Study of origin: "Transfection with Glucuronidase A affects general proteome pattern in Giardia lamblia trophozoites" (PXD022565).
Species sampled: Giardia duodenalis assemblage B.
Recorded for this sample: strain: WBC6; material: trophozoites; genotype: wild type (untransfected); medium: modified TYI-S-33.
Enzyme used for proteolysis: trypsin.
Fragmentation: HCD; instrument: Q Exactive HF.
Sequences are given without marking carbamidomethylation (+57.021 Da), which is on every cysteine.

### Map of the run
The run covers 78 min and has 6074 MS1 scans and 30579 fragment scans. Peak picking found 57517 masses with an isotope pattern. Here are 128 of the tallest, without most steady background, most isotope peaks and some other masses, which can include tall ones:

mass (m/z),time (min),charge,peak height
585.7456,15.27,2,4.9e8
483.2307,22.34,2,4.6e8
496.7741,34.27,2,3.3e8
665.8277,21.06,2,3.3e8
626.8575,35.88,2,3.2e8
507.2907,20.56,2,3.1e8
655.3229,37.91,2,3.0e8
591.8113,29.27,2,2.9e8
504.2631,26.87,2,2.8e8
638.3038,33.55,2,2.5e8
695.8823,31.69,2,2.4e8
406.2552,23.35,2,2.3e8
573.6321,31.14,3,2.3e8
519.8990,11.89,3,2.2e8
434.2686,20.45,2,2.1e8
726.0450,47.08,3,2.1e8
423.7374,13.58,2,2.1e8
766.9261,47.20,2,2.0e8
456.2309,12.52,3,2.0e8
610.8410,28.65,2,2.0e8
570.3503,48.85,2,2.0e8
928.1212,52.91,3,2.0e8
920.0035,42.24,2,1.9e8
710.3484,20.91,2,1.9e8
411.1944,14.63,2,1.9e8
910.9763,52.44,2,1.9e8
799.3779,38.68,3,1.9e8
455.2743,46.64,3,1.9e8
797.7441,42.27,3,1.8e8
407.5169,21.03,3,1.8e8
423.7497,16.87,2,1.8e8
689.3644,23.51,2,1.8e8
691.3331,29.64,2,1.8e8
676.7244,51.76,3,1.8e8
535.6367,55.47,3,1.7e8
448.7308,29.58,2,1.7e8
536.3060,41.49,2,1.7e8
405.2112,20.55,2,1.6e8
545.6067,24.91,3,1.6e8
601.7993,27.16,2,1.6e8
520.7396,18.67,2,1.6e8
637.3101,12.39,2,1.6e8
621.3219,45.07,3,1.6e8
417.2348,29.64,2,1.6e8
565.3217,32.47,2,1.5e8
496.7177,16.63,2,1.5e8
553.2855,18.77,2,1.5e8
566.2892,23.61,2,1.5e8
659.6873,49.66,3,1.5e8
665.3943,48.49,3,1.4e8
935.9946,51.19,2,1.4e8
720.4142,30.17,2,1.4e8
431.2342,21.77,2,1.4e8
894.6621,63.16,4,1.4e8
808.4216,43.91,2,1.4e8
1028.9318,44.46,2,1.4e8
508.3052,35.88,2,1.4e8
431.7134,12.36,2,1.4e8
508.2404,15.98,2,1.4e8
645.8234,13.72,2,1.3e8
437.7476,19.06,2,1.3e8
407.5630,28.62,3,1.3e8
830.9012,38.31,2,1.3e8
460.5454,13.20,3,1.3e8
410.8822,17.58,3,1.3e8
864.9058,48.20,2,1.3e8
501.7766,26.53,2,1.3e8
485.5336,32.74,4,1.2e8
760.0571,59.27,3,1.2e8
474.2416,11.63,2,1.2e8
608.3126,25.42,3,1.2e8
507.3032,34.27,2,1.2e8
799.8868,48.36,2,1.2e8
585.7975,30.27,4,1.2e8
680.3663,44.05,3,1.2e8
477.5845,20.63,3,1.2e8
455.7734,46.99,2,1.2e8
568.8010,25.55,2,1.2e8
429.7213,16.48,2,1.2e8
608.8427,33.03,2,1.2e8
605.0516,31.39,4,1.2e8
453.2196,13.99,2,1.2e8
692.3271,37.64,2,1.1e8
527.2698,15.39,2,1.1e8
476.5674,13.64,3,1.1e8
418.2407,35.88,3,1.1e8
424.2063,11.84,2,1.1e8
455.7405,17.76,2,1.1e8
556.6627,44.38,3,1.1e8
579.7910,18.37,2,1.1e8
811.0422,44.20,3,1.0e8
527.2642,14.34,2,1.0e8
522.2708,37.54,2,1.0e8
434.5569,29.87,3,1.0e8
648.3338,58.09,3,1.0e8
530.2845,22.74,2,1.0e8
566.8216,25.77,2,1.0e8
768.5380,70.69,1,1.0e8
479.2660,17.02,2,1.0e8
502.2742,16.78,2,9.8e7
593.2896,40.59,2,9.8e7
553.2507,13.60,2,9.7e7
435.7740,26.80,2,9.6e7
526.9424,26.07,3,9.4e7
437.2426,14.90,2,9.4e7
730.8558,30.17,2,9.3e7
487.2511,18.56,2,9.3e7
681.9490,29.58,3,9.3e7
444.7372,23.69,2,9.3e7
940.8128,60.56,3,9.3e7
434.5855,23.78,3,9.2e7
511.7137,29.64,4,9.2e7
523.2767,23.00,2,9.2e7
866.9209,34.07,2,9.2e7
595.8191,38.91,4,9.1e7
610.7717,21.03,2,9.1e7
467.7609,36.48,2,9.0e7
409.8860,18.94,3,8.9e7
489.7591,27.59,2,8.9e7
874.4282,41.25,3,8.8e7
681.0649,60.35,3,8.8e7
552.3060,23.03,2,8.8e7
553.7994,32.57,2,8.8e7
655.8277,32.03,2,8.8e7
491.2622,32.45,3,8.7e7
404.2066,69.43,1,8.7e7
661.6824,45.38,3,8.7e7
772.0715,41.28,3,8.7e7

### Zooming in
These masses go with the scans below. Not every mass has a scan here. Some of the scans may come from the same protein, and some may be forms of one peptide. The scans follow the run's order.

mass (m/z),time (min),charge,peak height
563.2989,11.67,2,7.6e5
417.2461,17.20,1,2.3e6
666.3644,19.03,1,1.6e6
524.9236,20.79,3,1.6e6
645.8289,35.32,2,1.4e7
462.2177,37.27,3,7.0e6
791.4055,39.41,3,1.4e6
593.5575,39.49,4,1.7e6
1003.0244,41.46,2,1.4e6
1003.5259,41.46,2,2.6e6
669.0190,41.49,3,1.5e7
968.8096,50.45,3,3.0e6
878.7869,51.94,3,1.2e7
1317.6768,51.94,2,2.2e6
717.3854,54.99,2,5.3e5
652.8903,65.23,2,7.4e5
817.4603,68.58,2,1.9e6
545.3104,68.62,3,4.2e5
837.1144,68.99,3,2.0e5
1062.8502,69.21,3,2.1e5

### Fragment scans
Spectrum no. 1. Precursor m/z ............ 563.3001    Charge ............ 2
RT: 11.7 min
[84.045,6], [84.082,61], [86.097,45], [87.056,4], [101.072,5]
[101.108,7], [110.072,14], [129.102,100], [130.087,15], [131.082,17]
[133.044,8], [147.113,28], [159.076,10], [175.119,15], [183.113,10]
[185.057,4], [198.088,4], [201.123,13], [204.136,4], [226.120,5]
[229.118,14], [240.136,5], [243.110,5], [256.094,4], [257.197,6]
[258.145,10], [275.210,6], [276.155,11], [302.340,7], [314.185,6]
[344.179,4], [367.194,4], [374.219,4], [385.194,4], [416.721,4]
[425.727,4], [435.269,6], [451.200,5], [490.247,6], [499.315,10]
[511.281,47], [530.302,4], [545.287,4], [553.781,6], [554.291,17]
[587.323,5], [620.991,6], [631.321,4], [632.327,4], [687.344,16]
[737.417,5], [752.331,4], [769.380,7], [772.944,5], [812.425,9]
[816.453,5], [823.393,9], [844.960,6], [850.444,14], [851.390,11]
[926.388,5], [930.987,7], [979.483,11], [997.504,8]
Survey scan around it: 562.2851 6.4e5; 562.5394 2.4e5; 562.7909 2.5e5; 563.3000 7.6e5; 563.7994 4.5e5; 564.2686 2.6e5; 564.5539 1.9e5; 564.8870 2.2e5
Interpreted peaks:
mz,ion
147.113,y1 +K
204.136,y2 +G
530.302,y6
587.323,y7 +G
812.425,y9 +PQ
997.504,y12 +GGA
314.185,b4
979.483,b12
490.247,b12++
129.102,y1-H2O
130.087,y1-NH3
226.120,b3-NH3
101.108,a1
554.291,prec-H2O++
84.045,immonium Q-NH3
84.082,immonium K-NH3
101.072,immonium Q
Proposed peptide: KGGAPQGPAGTGK [75%]

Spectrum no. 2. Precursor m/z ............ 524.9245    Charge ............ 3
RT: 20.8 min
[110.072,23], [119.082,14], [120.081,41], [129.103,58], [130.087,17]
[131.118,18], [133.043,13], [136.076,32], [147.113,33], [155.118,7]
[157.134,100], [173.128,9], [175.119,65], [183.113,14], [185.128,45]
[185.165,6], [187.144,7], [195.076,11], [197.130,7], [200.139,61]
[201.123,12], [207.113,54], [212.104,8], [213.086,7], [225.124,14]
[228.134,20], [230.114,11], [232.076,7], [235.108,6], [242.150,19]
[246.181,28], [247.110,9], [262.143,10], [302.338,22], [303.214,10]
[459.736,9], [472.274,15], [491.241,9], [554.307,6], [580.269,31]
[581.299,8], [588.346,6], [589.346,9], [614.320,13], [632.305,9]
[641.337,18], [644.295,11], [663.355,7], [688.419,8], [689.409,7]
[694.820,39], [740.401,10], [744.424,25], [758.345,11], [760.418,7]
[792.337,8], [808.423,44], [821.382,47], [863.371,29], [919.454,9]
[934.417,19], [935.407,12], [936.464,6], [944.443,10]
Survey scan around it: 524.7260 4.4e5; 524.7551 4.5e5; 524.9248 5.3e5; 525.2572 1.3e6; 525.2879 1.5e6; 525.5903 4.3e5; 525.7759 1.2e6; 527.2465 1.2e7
Interpreted peaks:
mz,ion
175.119,y1 +R
758.345,y6
580.269,y10++
644.295,y11++ +Q
694.820,y12++ +T
185.128,b2 +AI
157.134,a2
110.072,immonium H
Proposed peptide: AITQGGMRPMSMHR [70%]

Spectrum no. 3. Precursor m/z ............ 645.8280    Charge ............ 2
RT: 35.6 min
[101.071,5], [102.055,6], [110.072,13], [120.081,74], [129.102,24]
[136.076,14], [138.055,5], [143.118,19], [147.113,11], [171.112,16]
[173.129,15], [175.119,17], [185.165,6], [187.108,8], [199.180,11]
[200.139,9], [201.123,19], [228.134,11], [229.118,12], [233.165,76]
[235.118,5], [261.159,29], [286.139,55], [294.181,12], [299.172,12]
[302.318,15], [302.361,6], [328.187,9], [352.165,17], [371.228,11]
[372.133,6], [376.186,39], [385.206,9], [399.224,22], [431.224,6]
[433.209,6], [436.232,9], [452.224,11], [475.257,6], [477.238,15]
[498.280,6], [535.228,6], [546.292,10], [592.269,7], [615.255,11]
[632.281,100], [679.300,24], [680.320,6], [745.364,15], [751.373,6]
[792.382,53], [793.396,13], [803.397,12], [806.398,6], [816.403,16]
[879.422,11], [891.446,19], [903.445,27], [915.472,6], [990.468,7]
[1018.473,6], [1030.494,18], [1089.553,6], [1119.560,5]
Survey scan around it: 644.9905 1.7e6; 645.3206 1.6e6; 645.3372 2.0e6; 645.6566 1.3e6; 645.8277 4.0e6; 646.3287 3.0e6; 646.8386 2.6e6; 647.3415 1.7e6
Interpreted peaks:
mz,ion
147.113,y1 +K
535.228,y4 +CNN
632.281,y5 +P
745.364,y6 +I
816.403,y7 +A
915.472,y8 +V
261.159,b2 +FI
376.186,b3 +D
475.257,b4 +V
546.292,b5 +A
1030.494,b9
129.102,y1-H2O
615.255,y5-NH3
233.165,a2
286.139,int(DVA)
328.187,int(IDV)
372.133,int(PCN)
399.224,int(IDVA)
120.081,immonium F
Proposed peptide: FIDVAIPCNNK [99%]

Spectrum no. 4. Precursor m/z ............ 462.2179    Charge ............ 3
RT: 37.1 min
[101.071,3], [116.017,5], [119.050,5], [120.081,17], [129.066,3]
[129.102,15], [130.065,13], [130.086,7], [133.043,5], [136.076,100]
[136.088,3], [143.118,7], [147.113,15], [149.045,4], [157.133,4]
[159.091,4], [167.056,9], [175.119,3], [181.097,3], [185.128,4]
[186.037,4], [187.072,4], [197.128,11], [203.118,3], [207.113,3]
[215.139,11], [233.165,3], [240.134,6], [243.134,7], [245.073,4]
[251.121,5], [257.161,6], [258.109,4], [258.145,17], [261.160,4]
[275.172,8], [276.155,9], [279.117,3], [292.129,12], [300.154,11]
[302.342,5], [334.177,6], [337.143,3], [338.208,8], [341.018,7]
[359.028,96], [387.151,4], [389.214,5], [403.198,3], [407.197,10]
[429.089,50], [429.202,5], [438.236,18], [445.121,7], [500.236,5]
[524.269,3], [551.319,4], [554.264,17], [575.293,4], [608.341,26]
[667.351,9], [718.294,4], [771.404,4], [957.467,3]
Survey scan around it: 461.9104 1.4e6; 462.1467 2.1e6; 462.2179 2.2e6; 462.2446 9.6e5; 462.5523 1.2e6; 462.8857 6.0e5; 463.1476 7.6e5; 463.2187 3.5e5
Interpreted peaks:
mz,ion
147.113,y1 +K
276.155,y2 +E
407.197,y3 +M
554.264,y4 +F
667.351,y5 +L
334.177,y5++
258.145,b2 +KE
718.294,b5 +NWC
129.102,y1-H2O
130.086,y1-NH3
240.134,b2-H2O
120.081,immonium F
133.043,immonium C(cam)
159.091,immonium W
Proposed peptide: KENWCLFMEK [99%]

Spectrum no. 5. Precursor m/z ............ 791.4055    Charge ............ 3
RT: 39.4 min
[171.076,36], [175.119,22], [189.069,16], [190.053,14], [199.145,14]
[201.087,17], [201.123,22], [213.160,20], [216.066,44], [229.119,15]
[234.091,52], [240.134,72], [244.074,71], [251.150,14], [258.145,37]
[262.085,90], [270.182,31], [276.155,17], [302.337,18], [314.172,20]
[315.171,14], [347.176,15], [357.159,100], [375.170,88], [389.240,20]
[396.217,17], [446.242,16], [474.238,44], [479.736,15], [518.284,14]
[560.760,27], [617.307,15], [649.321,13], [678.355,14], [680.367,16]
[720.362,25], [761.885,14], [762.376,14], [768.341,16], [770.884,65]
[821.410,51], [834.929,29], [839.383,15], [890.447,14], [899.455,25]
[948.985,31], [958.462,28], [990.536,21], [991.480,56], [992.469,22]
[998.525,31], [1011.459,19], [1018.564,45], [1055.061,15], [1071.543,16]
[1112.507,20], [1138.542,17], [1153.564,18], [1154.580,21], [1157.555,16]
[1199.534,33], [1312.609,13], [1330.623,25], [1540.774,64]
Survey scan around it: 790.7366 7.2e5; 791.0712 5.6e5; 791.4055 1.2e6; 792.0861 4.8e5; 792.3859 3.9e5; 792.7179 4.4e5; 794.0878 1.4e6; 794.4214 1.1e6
Interpreted peaks:
mz,ion
276.155,y2 +EK
389.240,y3 +L
518.284,y4 +E
649.321,y5 +M
720.362,y6 +A
821.410,y7 +T
958.462,y8 +H
479.736,y8++
1071.543,y9 +L
1330.623,y12 +GSD
1540.774,y14 +PL
770.884,y14++
834.929,y15++ +K
899.455,y16++ +E
948.985,y17++ +V
998.525,y18++ +V
1055.061,y19++ +I
262.085,b2 +CT
375.170,b3 +I
474.238,b4 +V
991.480,b18++
258.145,y2-H2O
1312.609,y12-H2O
761.885,y14-H2O++
762.376,y14-NH3++
890.447,y16-H2O++
244.074,b2-H2O
357.159,b3-H2O
234.091,a2
347.176,a3
446.242,a4
199.145,int(VV)
201.123,int(VE-CO)
213.160,int(IV)
229.119,int(VE)
251.150,int(LH)
Proposed peptide: CTIVVEKPLGSDLHTAMELEK with an M+2 precursor [99%]

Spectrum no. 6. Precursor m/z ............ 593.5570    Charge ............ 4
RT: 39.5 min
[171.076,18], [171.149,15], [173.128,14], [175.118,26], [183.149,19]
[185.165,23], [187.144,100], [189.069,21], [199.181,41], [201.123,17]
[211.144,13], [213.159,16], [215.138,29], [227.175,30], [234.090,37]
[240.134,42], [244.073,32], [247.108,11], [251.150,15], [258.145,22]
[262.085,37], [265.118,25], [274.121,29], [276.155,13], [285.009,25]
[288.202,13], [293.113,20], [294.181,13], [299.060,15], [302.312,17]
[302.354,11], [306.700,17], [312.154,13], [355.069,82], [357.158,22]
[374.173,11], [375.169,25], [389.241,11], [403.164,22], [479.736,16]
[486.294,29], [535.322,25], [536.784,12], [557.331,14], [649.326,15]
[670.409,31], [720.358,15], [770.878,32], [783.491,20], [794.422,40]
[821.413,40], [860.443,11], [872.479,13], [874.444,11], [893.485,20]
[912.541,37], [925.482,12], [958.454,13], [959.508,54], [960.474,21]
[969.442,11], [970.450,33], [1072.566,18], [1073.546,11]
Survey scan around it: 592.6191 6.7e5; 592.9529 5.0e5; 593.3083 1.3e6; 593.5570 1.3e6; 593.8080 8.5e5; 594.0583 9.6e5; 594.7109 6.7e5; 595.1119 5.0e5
Interpreted peaks:
mz,ion
276.155,y2 +EK
389.241,y3 +L
649.326,y5 +ME
720.358,y6 +A
821.413,y7 +T
958.454,y8 +H
479.736,y8++
770.878,y14++
262.085,b2 +CT
375.169,b3 +I
258.145,y2-H2O
244.073,b2-H2O
357.158,b3-H2O
234.090,a2
374.173,int(MEL)
Proposed peptide: CTIVVEKPLGSDLHTAMELEK with an M+1 precursor [90%]

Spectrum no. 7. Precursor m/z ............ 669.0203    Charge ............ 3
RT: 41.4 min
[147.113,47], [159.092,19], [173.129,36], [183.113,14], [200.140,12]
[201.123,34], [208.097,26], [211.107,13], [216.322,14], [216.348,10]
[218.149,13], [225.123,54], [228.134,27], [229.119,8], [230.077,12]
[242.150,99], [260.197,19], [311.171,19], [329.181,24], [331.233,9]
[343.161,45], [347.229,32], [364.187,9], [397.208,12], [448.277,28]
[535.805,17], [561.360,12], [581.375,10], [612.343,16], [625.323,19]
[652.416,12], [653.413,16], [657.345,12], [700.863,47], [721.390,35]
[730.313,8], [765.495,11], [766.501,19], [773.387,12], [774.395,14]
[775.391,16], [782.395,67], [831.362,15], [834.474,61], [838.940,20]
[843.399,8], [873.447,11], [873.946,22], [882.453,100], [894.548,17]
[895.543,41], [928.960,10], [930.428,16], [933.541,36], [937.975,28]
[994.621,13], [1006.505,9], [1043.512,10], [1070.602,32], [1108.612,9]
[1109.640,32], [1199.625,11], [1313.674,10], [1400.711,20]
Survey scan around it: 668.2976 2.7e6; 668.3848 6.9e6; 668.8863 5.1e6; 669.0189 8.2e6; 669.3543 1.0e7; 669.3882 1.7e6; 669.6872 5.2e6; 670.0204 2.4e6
Interpreted peaks:
mz,ion
147.113,y1 +K
260.197,y2 +L
347.229,y3 +S
448.277,y4 +T
561.360,y5 +I
721.390,y6 +C
834.474,y7 +L
933.541,y8 +V
1070.602,y9 +H
535.805,y9++
657.345,y11++ +NE
1400.711,y12 +S
700.863,y12++
782.395,y13++ +Y
838.940,y14++ +L
882.453,y15++ +S
242.150,b2 +LQ
329.181,b3 +S
773.387,y13-H2O++
873.946,y15-NH3++
937.975,y16-NH3++
225.123,b2-NH3
311.171,b3-H2O
173.129,int(SL-CO)
183.113,int(SL-H2O)
201.123,int(SL)
364.187,int(SLY)
Proposed peptide: LQSLYSNEHVLCITSLK [99%]

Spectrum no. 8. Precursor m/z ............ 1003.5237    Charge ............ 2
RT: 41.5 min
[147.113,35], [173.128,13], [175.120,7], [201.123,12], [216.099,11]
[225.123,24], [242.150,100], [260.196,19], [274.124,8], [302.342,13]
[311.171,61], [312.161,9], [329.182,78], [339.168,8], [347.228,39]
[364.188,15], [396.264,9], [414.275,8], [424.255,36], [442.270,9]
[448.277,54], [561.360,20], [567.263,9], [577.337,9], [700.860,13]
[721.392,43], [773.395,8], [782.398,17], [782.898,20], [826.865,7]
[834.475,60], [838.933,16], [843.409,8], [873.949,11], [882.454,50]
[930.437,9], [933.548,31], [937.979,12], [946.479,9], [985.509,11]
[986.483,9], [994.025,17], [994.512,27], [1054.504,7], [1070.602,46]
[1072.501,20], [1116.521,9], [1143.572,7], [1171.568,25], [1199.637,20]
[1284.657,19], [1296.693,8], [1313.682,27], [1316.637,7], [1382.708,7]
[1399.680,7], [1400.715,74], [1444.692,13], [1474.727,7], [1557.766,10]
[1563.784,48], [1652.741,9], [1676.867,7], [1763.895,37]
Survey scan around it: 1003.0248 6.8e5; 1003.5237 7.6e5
Interpreted peaks:
mz,ion
147.113,y1 +K
260.196,y2 +L
347.228,y3 +S
448.277,y4 +T
561.360,y5 +I
721.392,y6 +C
834.475,y7 +L
933.548,y8 +V
1070.602,y9 +H
1199.637,y10 +E
1313.682,y11 +N
1400.715,y12 +S
700.860,y12++
1563.784,y13 +Y
782.398,y13++
1676.867,y14 +L
838.933,y14++
1763.895,y15 +S
882.454,y15++
946.479,y16++ +Q
242.150,b2 +LQ
329.182,b3 +S
442.270,b4 +L
1072.501,b9
1171.568,b10 +V
1284.657,b11 +L
1444.692,b12 +C
1557.766,b13 +I
1382.708,y12-H2O
773.395,y13-H2O++
873.949,y15-NH3++
937.979,y16-NH3++
225.123,b2-NH3
311.171,b3-H2O
424.255,b4-H2O
1054.504,b9-H2O
1143.572,a10
994.025,prec-H2O++
994.512,prec-NH3++
173.128,int(SL-CO)
201.123,int(SL)
216.099,int(QS)
274.124,int(LC)
364.188,int(SLY)
782.898,y13++ isotope
Proposed peptide: LQSLYSNEHVLCITSLK with an M+1 precursor [99%]

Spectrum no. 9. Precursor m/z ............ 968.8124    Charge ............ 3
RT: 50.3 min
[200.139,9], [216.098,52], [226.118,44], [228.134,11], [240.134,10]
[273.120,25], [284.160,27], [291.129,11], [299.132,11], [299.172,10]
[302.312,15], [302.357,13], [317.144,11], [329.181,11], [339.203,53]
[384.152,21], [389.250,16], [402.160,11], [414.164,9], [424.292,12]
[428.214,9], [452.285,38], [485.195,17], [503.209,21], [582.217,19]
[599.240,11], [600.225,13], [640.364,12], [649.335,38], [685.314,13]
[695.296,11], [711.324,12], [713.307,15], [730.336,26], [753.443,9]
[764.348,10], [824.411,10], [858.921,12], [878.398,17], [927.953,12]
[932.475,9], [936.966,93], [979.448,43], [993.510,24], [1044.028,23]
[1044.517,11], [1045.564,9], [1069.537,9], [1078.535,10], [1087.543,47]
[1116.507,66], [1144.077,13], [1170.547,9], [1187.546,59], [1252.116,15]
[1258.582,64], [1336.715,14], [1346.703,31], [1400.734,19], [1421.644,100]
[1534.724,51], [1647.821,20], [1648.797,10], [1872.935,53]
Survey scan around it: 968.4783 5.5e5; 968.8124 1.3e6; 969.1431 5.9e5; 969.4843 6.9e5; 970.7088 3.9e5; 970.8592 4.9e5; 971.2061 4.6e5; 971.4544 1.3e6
Interpreted peaks:
mz,ion
389.250,y3 +TIR
649.335,y5 +ME
764.348,y6 +D
878.398,y7 +N
979.448,y8 +T
1116.507,y9 +H
1187.546,y10 +A
1258.582,y11 +A
1421.644,y12 +Y
711.324,y12++
1534.724,y13 +I
1647.821,y14 +L
824.411,y14++
1872.935,y16 +PQ
936.966,y16++
993.510,y17++ +L
1044.028,y18++ +T
1087.543,y19++ +S
1144.077,y20++ +L
402.160,b4
503.209,b5 +T
730.336,b7 +NL
927.953,y16-H2O++
1078.535,y19-H2O++
384.152,b4-H2O
485.195,b5-H2O
599.240,b6-H2O
600.225,b6-NH3
713.307,b7-NH3
200.139,int(NL-CO)
216.098,int(SQ)
226.118,int(PQ)
228.134,int(NL)
299.132,int(SQT-H2O)
317.144,int(SQT)
329.181,int(TNL)
339.203,int(LPQ)
452.285,int(LPQL)
Proposed peptide: ADSQTNLSTLPQLIYAAHTNDMETIR with an M+1 precursor [99%]

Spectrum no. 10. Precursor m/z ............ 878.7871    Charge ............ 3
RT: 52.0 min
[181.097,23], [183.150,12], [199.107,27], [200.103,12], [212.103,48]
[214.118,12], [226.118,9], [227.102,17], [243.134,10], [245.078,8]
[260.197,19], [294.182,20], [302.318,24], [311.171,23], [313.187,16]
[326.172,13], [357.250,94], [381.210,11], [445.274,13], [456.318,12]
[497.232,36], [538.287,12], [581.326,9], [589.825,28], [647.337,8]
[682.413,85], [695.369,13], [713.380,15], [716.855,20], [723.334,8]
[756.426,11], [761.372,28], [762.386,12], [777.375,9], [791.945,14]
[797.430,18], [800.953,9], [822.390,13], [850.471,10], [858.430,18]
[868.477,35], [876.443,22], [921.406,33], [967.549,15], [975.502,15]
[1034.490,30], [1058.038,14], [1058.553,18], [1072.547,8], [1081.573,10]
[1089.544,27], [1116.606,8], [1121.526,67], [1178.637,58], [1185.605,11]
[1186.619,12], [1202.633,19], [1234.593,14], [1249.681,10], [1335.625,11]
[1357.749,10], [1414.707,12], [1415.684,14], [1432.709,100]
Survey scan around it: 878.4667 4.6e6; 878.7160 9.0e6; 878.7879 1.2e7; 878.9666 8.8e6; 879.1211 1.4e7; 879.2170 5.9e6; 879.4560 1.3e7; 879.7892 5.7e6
Interpreted peaks:
mz,ion
260.197,y2 +LK
445.274,y4 +AN
647.337,y6 +SD
761.372,y7 +N
921.406,y8 +C
1034.490,y9 +L
1121.526,y10 +S
1234.593,y11 +I
1432.709,y13 +PT
716.855,y13++
200.103,b2 +QA
313.187,b3 +I
713.380,b7
876.443,b8 +Y
975.502,b9 +V
1089.544,b10 +N
1202.633,b11 +I
1414.707,y13-H2O
1415.684,y13-NH3
538.287,b5-NH3
695.369,b7-H2O
858.430,b8-H2O
1072.547,b10-NH3
1185.605,b11-NH3
1186.619,b11-NH3 isotope
Proposed peptide: QAILEASYVNIPTISLCNSDANLK [99%]

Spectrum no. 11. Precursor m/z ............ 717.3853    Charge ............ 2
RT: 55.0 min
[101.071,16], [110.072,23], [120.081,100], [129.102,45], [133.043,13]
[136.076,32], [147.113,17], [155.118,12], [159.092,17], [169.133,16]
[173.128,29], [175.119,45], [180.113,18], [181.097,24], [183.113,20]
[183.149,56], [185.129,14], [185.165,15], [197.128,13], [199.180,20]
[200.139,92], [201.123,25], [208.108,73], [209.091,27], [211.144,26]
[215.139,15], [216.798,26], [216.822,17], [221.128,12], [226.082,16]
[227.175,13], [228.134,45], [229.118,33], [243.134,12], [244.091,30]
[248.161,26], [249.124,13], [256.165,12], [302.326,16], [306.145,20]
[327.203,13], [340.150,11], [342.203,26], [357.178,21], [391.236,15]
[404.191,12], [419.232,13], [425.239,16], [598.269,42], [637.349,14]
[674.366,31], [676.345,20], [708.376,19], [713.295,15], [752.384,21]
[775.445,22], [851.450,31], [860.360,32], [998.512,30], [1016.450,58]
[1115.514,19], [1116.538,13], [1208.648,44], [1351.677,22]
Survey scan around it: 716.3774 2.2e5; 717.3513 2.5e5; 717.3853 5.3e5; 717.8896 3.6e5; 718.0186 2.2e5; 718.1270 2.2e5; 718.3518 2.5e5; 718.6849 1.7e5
Interpreted peaks:
mz,ion
147.113,y1 +K
248.161,y2 +T
637.349,y5 +FLE
752.384,y6 +D
851.450,y7 +V
998.512,y8 +F
1208.648,y10 +PL
129.102,y1-H2O
208.108,b2-H2O
209.091,b2-NH3
306.145,b3-NH3
419.232,b4-NH3
101.071,a1
708.376,prec-H2O++
120.081,immonium F
Proposed peptide: QPPLFVDFLETK [99%]

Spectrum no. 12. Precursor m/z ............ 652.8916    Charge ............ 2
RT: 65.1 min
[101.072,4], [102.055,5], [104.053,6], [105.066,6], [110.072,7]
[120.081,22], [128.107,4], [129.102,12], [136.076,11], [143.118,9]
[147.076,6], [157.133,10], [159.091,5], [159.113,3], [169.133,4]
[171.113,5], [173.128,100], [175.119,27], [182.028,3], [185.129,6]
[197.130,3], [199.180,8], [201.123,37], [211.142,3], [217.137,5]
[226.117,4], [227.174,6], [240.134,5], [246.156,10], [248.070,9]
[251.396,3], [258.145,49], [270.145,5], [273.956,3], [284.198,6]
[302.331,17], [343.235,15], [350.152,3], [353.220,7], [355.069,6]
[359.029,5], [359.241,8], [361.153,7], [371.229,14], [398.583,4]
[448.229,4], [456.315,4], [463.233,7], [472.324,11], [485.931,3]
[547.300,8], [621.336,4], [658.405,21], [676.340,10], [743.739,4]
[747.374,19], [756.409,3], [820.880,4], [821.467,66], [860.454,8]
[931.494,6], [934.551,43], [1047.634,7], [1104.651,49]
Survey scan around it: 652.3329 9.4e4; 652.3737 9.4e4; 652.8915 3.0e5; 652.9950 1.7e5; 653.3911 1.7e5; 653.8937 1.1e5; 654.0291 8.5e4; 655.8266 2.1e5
Interpreted peaks:
mz,ion
175.119,y1 +R
246.156,y2 +A
359.241,y3 +L
472.324,y4 +L
658.405,y5 +W
821.467,y6 +Y
934.551,y7 +I
1047.634,y8 +L
1104.651,y9 +G
201.123,b2 +SI
258.145,b3 +G
371.229,b4 +L
240.134,b3-H2O
353.220,b4-H2O
173.128,a2
343.235,a4
143.118,int(IG-CO)
157.133,int(LA-CO)
171.113,int(IG)
185.129,int(LA)
199.180,int(LI-CO)
227.174,int(LI)
284.198,int(IGL)
350.152,int(YW)
463.233,int(IYW)
136.076,immonium Y
159.091,immonium W
Proposed peptide: SIGLIYWLLAR [99%]

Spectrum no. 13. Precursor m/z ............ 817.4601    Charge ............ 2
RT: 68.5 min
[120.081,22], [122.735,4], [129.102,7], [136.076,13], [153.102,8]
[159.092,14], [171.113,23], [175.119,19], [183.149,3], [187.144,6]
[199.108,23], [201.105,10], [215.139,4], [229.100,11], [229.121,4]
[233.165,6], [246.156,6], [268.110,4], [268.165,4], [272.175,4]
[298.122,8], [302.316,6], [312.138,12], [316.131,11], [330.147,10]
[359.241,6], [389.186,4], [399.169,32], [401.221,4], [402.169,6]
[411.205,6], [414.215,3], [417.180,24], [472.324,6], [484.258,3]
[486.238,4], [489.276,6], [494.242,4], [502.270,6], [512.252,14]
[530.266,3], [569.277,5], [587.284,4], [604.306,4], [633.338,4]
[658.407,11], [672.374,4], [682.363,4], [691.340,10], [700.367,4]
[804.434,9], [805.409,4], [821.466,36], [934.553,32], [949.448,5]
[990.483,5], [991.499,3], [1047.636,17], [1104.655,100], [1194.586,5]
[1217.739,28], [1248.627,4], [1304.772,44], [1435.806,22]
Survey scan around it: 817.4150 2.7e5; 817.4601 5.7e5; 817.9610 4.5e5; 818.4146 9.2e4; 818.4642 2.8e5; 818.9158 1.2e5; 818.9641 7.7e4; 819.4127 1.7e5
Relative to scan 12, this peptide measures about 329.14 Da heavier. Shared peaks include that scan's y2, y3, y4, y5, y6, y7, y8 and y9. Moved by the same mass: scan 12's b2 to 530.266 (b5 here), b3 to 587.284 (b6 here), b4 to 700.367 (b7 here).
Interpreted peaks:
mz,ion
175.119,y1 +R
246.156,y2 +A
359.241,y3 +L
472.324,y4 +L
658.407,y5 +W
821.466,y6 +Y
934.553,y7 +I
1047.636,y8 +L
1104.655,y9 +G
1217.739,y10 +I
1304.772,y11 +S
1435.806,y12 +M
199.108,b2 +TP
330.147,b3 +M
417.180,b4 +S
530.266,b5 +I
587.284,b6 +G
700.367,b7 +L
804.434,y6-NH3
312.138,b3-H2O
399.169,b4-H2O
512.252,b5-H2O
569.277,b6-H2O
682.363,b7-H2O
171.113,a2
389.186,a4
502.270,a5
672.374,a7
201.105,int(PM-CO)
229.100,int(PM)
298.122,int(PMS-H2O)
316.131,int(PMS)
486.238,int(PMSIG)
136.076,immonium Y
159.092,immonium W
Proposed peptide: TPMSIGLIYWLLAR [99%]

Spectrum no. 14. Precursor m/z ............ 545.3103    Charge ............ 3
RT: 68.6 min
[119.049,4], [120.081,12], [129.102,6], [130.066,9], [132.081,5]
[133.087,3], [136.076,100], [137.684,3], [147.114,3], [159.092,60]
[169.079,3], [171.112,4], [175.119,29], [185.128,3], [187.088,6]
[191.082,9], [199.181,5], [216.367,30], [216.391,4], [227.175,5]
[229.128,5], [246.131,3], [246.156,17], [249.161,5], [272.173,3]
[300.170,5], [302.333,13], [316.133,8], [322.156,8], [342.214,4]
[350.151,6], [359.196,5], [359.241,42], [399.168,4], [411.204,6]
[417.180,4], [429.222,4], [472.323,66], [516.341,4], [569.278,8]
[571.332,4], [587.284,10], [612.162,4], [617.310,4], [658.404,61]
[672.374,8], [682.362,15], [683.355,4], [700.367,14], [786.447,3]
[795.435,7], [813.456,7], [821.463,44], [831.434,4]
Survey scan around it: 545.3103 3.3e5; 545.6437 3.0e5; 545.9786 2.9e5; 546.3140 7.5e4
The same neutral mass as scan 13, at another charge and at about the same time. Shared peaks include scan 13's b6, b7, y1, y2, y3, y4, y5 and y6.
Interpreted peaks:
mz,ion
175.119,y1 +R
246.156,y2 +A
359.241,y3 +L
472.323,y4 +L
658.404,y5 +W
821.463,y6 +Y
417.180,b4
587.284,b6 +IG
700.367,b7 +L
813.456,b8 +I
229.128,y2-NH3
342.214,y3-NH3
399.168,b4-H2O
569.278,b6-H2O
682.362,b7-H2O
795.435,b8-H2O
171.112,a2
672.374,a7
185.128,int(LA)
199.181,int(LI-CO)
227.175,int(LI)
272.173,int(WL-CO)
300.170,int(WL)
316.133,int(PMS)
322.156,int(YW-CO)
350.151,int(YW)
136.076,immonium Y
159.092,immonium W
Proposed peptide: TPMSIGLIYWLLAR [99%]

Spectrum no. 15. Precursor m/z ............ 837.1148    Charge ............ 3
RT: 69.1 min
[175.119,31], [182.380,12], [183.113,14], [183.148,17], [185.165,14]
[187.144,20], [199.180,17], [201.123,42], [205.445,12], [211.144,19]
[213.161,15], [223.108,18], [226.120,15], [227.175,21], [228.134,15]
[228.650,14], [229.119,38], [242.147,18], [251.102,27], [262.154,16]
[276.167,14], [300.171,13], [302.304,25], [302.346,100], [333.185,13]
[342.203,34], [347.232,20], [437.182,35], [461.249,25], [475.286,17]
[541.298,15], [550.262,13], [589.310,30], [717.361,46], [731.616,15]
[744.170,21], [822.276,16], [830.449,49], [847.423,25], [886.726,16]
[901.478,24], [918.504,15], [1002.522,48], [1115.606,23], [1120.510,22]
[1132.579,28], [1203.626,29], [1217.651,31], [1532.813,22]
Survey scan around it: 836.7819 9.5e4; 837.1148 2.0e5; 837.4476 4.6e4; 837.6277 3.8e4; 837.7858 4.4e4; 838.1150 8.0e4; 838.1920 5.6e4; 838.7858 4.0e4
Interpreted peaks:
mz,ion
175.119,y1 +R
262.154,y2 +S
333.185,y3 +A
461.249,y4 +Q
589.310,y5 +Q
717.361,y6 +Q
830.449,y7 +L
901.478,y8 +A
1002.522,y9 +T
1115.606,y10 +L
251.102,b2 +SY
437.182,b3 +W
550.262,b4 +L
223.108,a2
228.134,int(LGG)
Proposed peptide: SYWLGGLSLPTAFLTALQQQASR with an M+1 precursor [99%]

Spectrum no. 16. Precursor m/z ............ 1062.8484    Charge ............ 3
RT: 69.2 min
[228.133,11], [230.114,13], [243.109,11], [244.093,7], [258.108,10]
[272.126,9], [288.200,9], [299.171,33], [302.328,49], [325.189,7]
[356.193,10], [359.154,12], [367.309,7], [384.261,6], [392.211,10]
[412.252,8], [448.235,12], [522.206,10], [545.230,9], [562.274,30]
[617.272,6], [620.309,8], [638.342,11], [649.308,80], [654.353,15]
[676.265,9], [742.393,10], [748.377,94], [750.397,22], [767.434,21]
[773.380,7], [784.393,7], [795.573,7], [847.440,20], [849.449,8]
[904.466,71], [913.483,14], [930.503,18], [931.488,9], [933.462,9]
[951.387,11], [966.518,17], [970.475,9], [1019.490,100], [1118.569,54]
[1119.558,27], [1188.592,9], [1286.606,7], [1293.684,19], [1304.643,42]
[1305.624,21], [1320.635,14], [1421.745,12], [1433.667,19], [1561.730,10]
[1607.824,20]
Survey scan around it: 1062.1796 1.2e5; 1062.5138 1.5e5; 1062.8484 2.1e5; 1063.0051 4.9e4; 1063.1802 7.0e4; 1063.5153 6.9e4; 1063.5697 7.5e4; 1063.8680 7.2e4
Interpreted peaks:
mz,ion
288.200,y2 +IR
448.235,y3 +C
562.274,y4 +N
649.308,y5 +S
748.377,y6 +V
847.440,y7 +V
904.466,y8 +G
1019.490,y9 +D
1118.569,y10 +V
1304.643,y11 +W
1433.667,y12 +E
1561.730,y13 +Q
299.171,b3 +ALN
412.252,b4 +I
654.353,b6 +NQ
767.434,b7 +L
930.503,b8 +Y
1320.635,b12
1286.606,y11-H2O
913.483,b8-NH3
1188.592,b11-NH3
384.261,a4
228.133,int(LN)
230.114,int(TQ)
243.109,int(NQ)
258.108,int(QE)
356.193,int(INQ)
359.154,int(TQE)
545.230,int(TQEW)
Proposed peptide: ALNINQLYGAFDMATQEWVDGVVSNCIR with an M+2 precursor [99%]

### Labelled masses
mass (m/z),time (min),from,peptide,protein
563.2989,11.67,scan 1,KGGAPQGPAGTGK (uncertain),"Dynein heavy chain (A0A132NUU8), if the peptide is right"
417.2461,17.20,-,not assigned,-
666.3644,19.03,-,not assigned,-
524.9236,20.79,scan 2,AITQGGMRPMSMHR (uncertain),-
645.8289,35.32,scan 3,FIDVAIPCNNK,Small ribosomal subunit protein uS2 (A0A132NU42)
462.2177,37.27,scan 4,KENWCLFMEK,-
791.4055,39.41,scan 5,CTIVVEKPLGSDLHTAMELEK with an M+2 precursor,-
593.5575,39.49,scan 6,CTIVVEKPLGSDLHTAMELEK with an M+1 precursor,-
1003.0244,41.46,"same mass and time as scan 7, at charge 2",LQSLYSNEHVLCITSLK,-
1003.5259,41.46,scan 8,LQSLYSNEHVLCITSLK with an M+1 precursor,-
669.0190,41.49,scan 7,LQSLYSNEHVLCITSLK,-
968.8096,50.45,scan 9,ADSQTNLSTLPQLIYAAHTNDMETIR with an M+1 precursor,-
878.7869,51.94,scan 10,QAILEASYVNIPTISLCNSDANLK,Small ribosomal subunit protein uS2 (A0A132NU42)
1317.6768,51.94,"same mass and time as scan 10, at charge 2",QAILEASYVNIPTISLCNSDANLK,Small ribosomal subunit protein uS2 (A0A132NU42)
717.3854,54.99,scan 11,QPPLFVDFLETK,Dynein heavy chain (A0A132NUU8)
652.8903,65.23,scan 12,SIGLIYWLLAR,Small ribosomal subunit protein uS2 (A0A132NU42)
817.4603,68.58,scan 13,TPMSIGLIYWLLAR,Small ribosomal subunit protein uS2 (A0A132NU42)
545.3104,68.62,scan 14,TPMSIGLIYWLLAR,Small ribosomal subunit protein uS2 (A0A132NU42)
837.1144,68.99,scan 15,SYWLGGLSLPTAFLTALQQQASR with an M+1 precursor,Dynein heavy chain (A0A132NUU8)
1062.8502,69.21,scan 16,ALNINQLYGAFDMATQEWVDGVVSNCIR with an M+2 precursor,Dynein heavy chain (A0A132NUU8)

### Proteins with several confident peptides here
- Scans 3, 10, 12, 13 and 14: 4 peptides of Small ribosomal subunit protein uS2 (QR46_2418, A0A132NU42). These scans cover residues 137-185 of its 244 residues.
- Scans 11, 15 and 16: 3 peptides of Dynein heavy chain (QR46_2177, A0A132NUU8). These scans cover residues 2985-3012, 3666-3677 and 5418-5440 of its 5578 residues. Scan 1 may belong here too.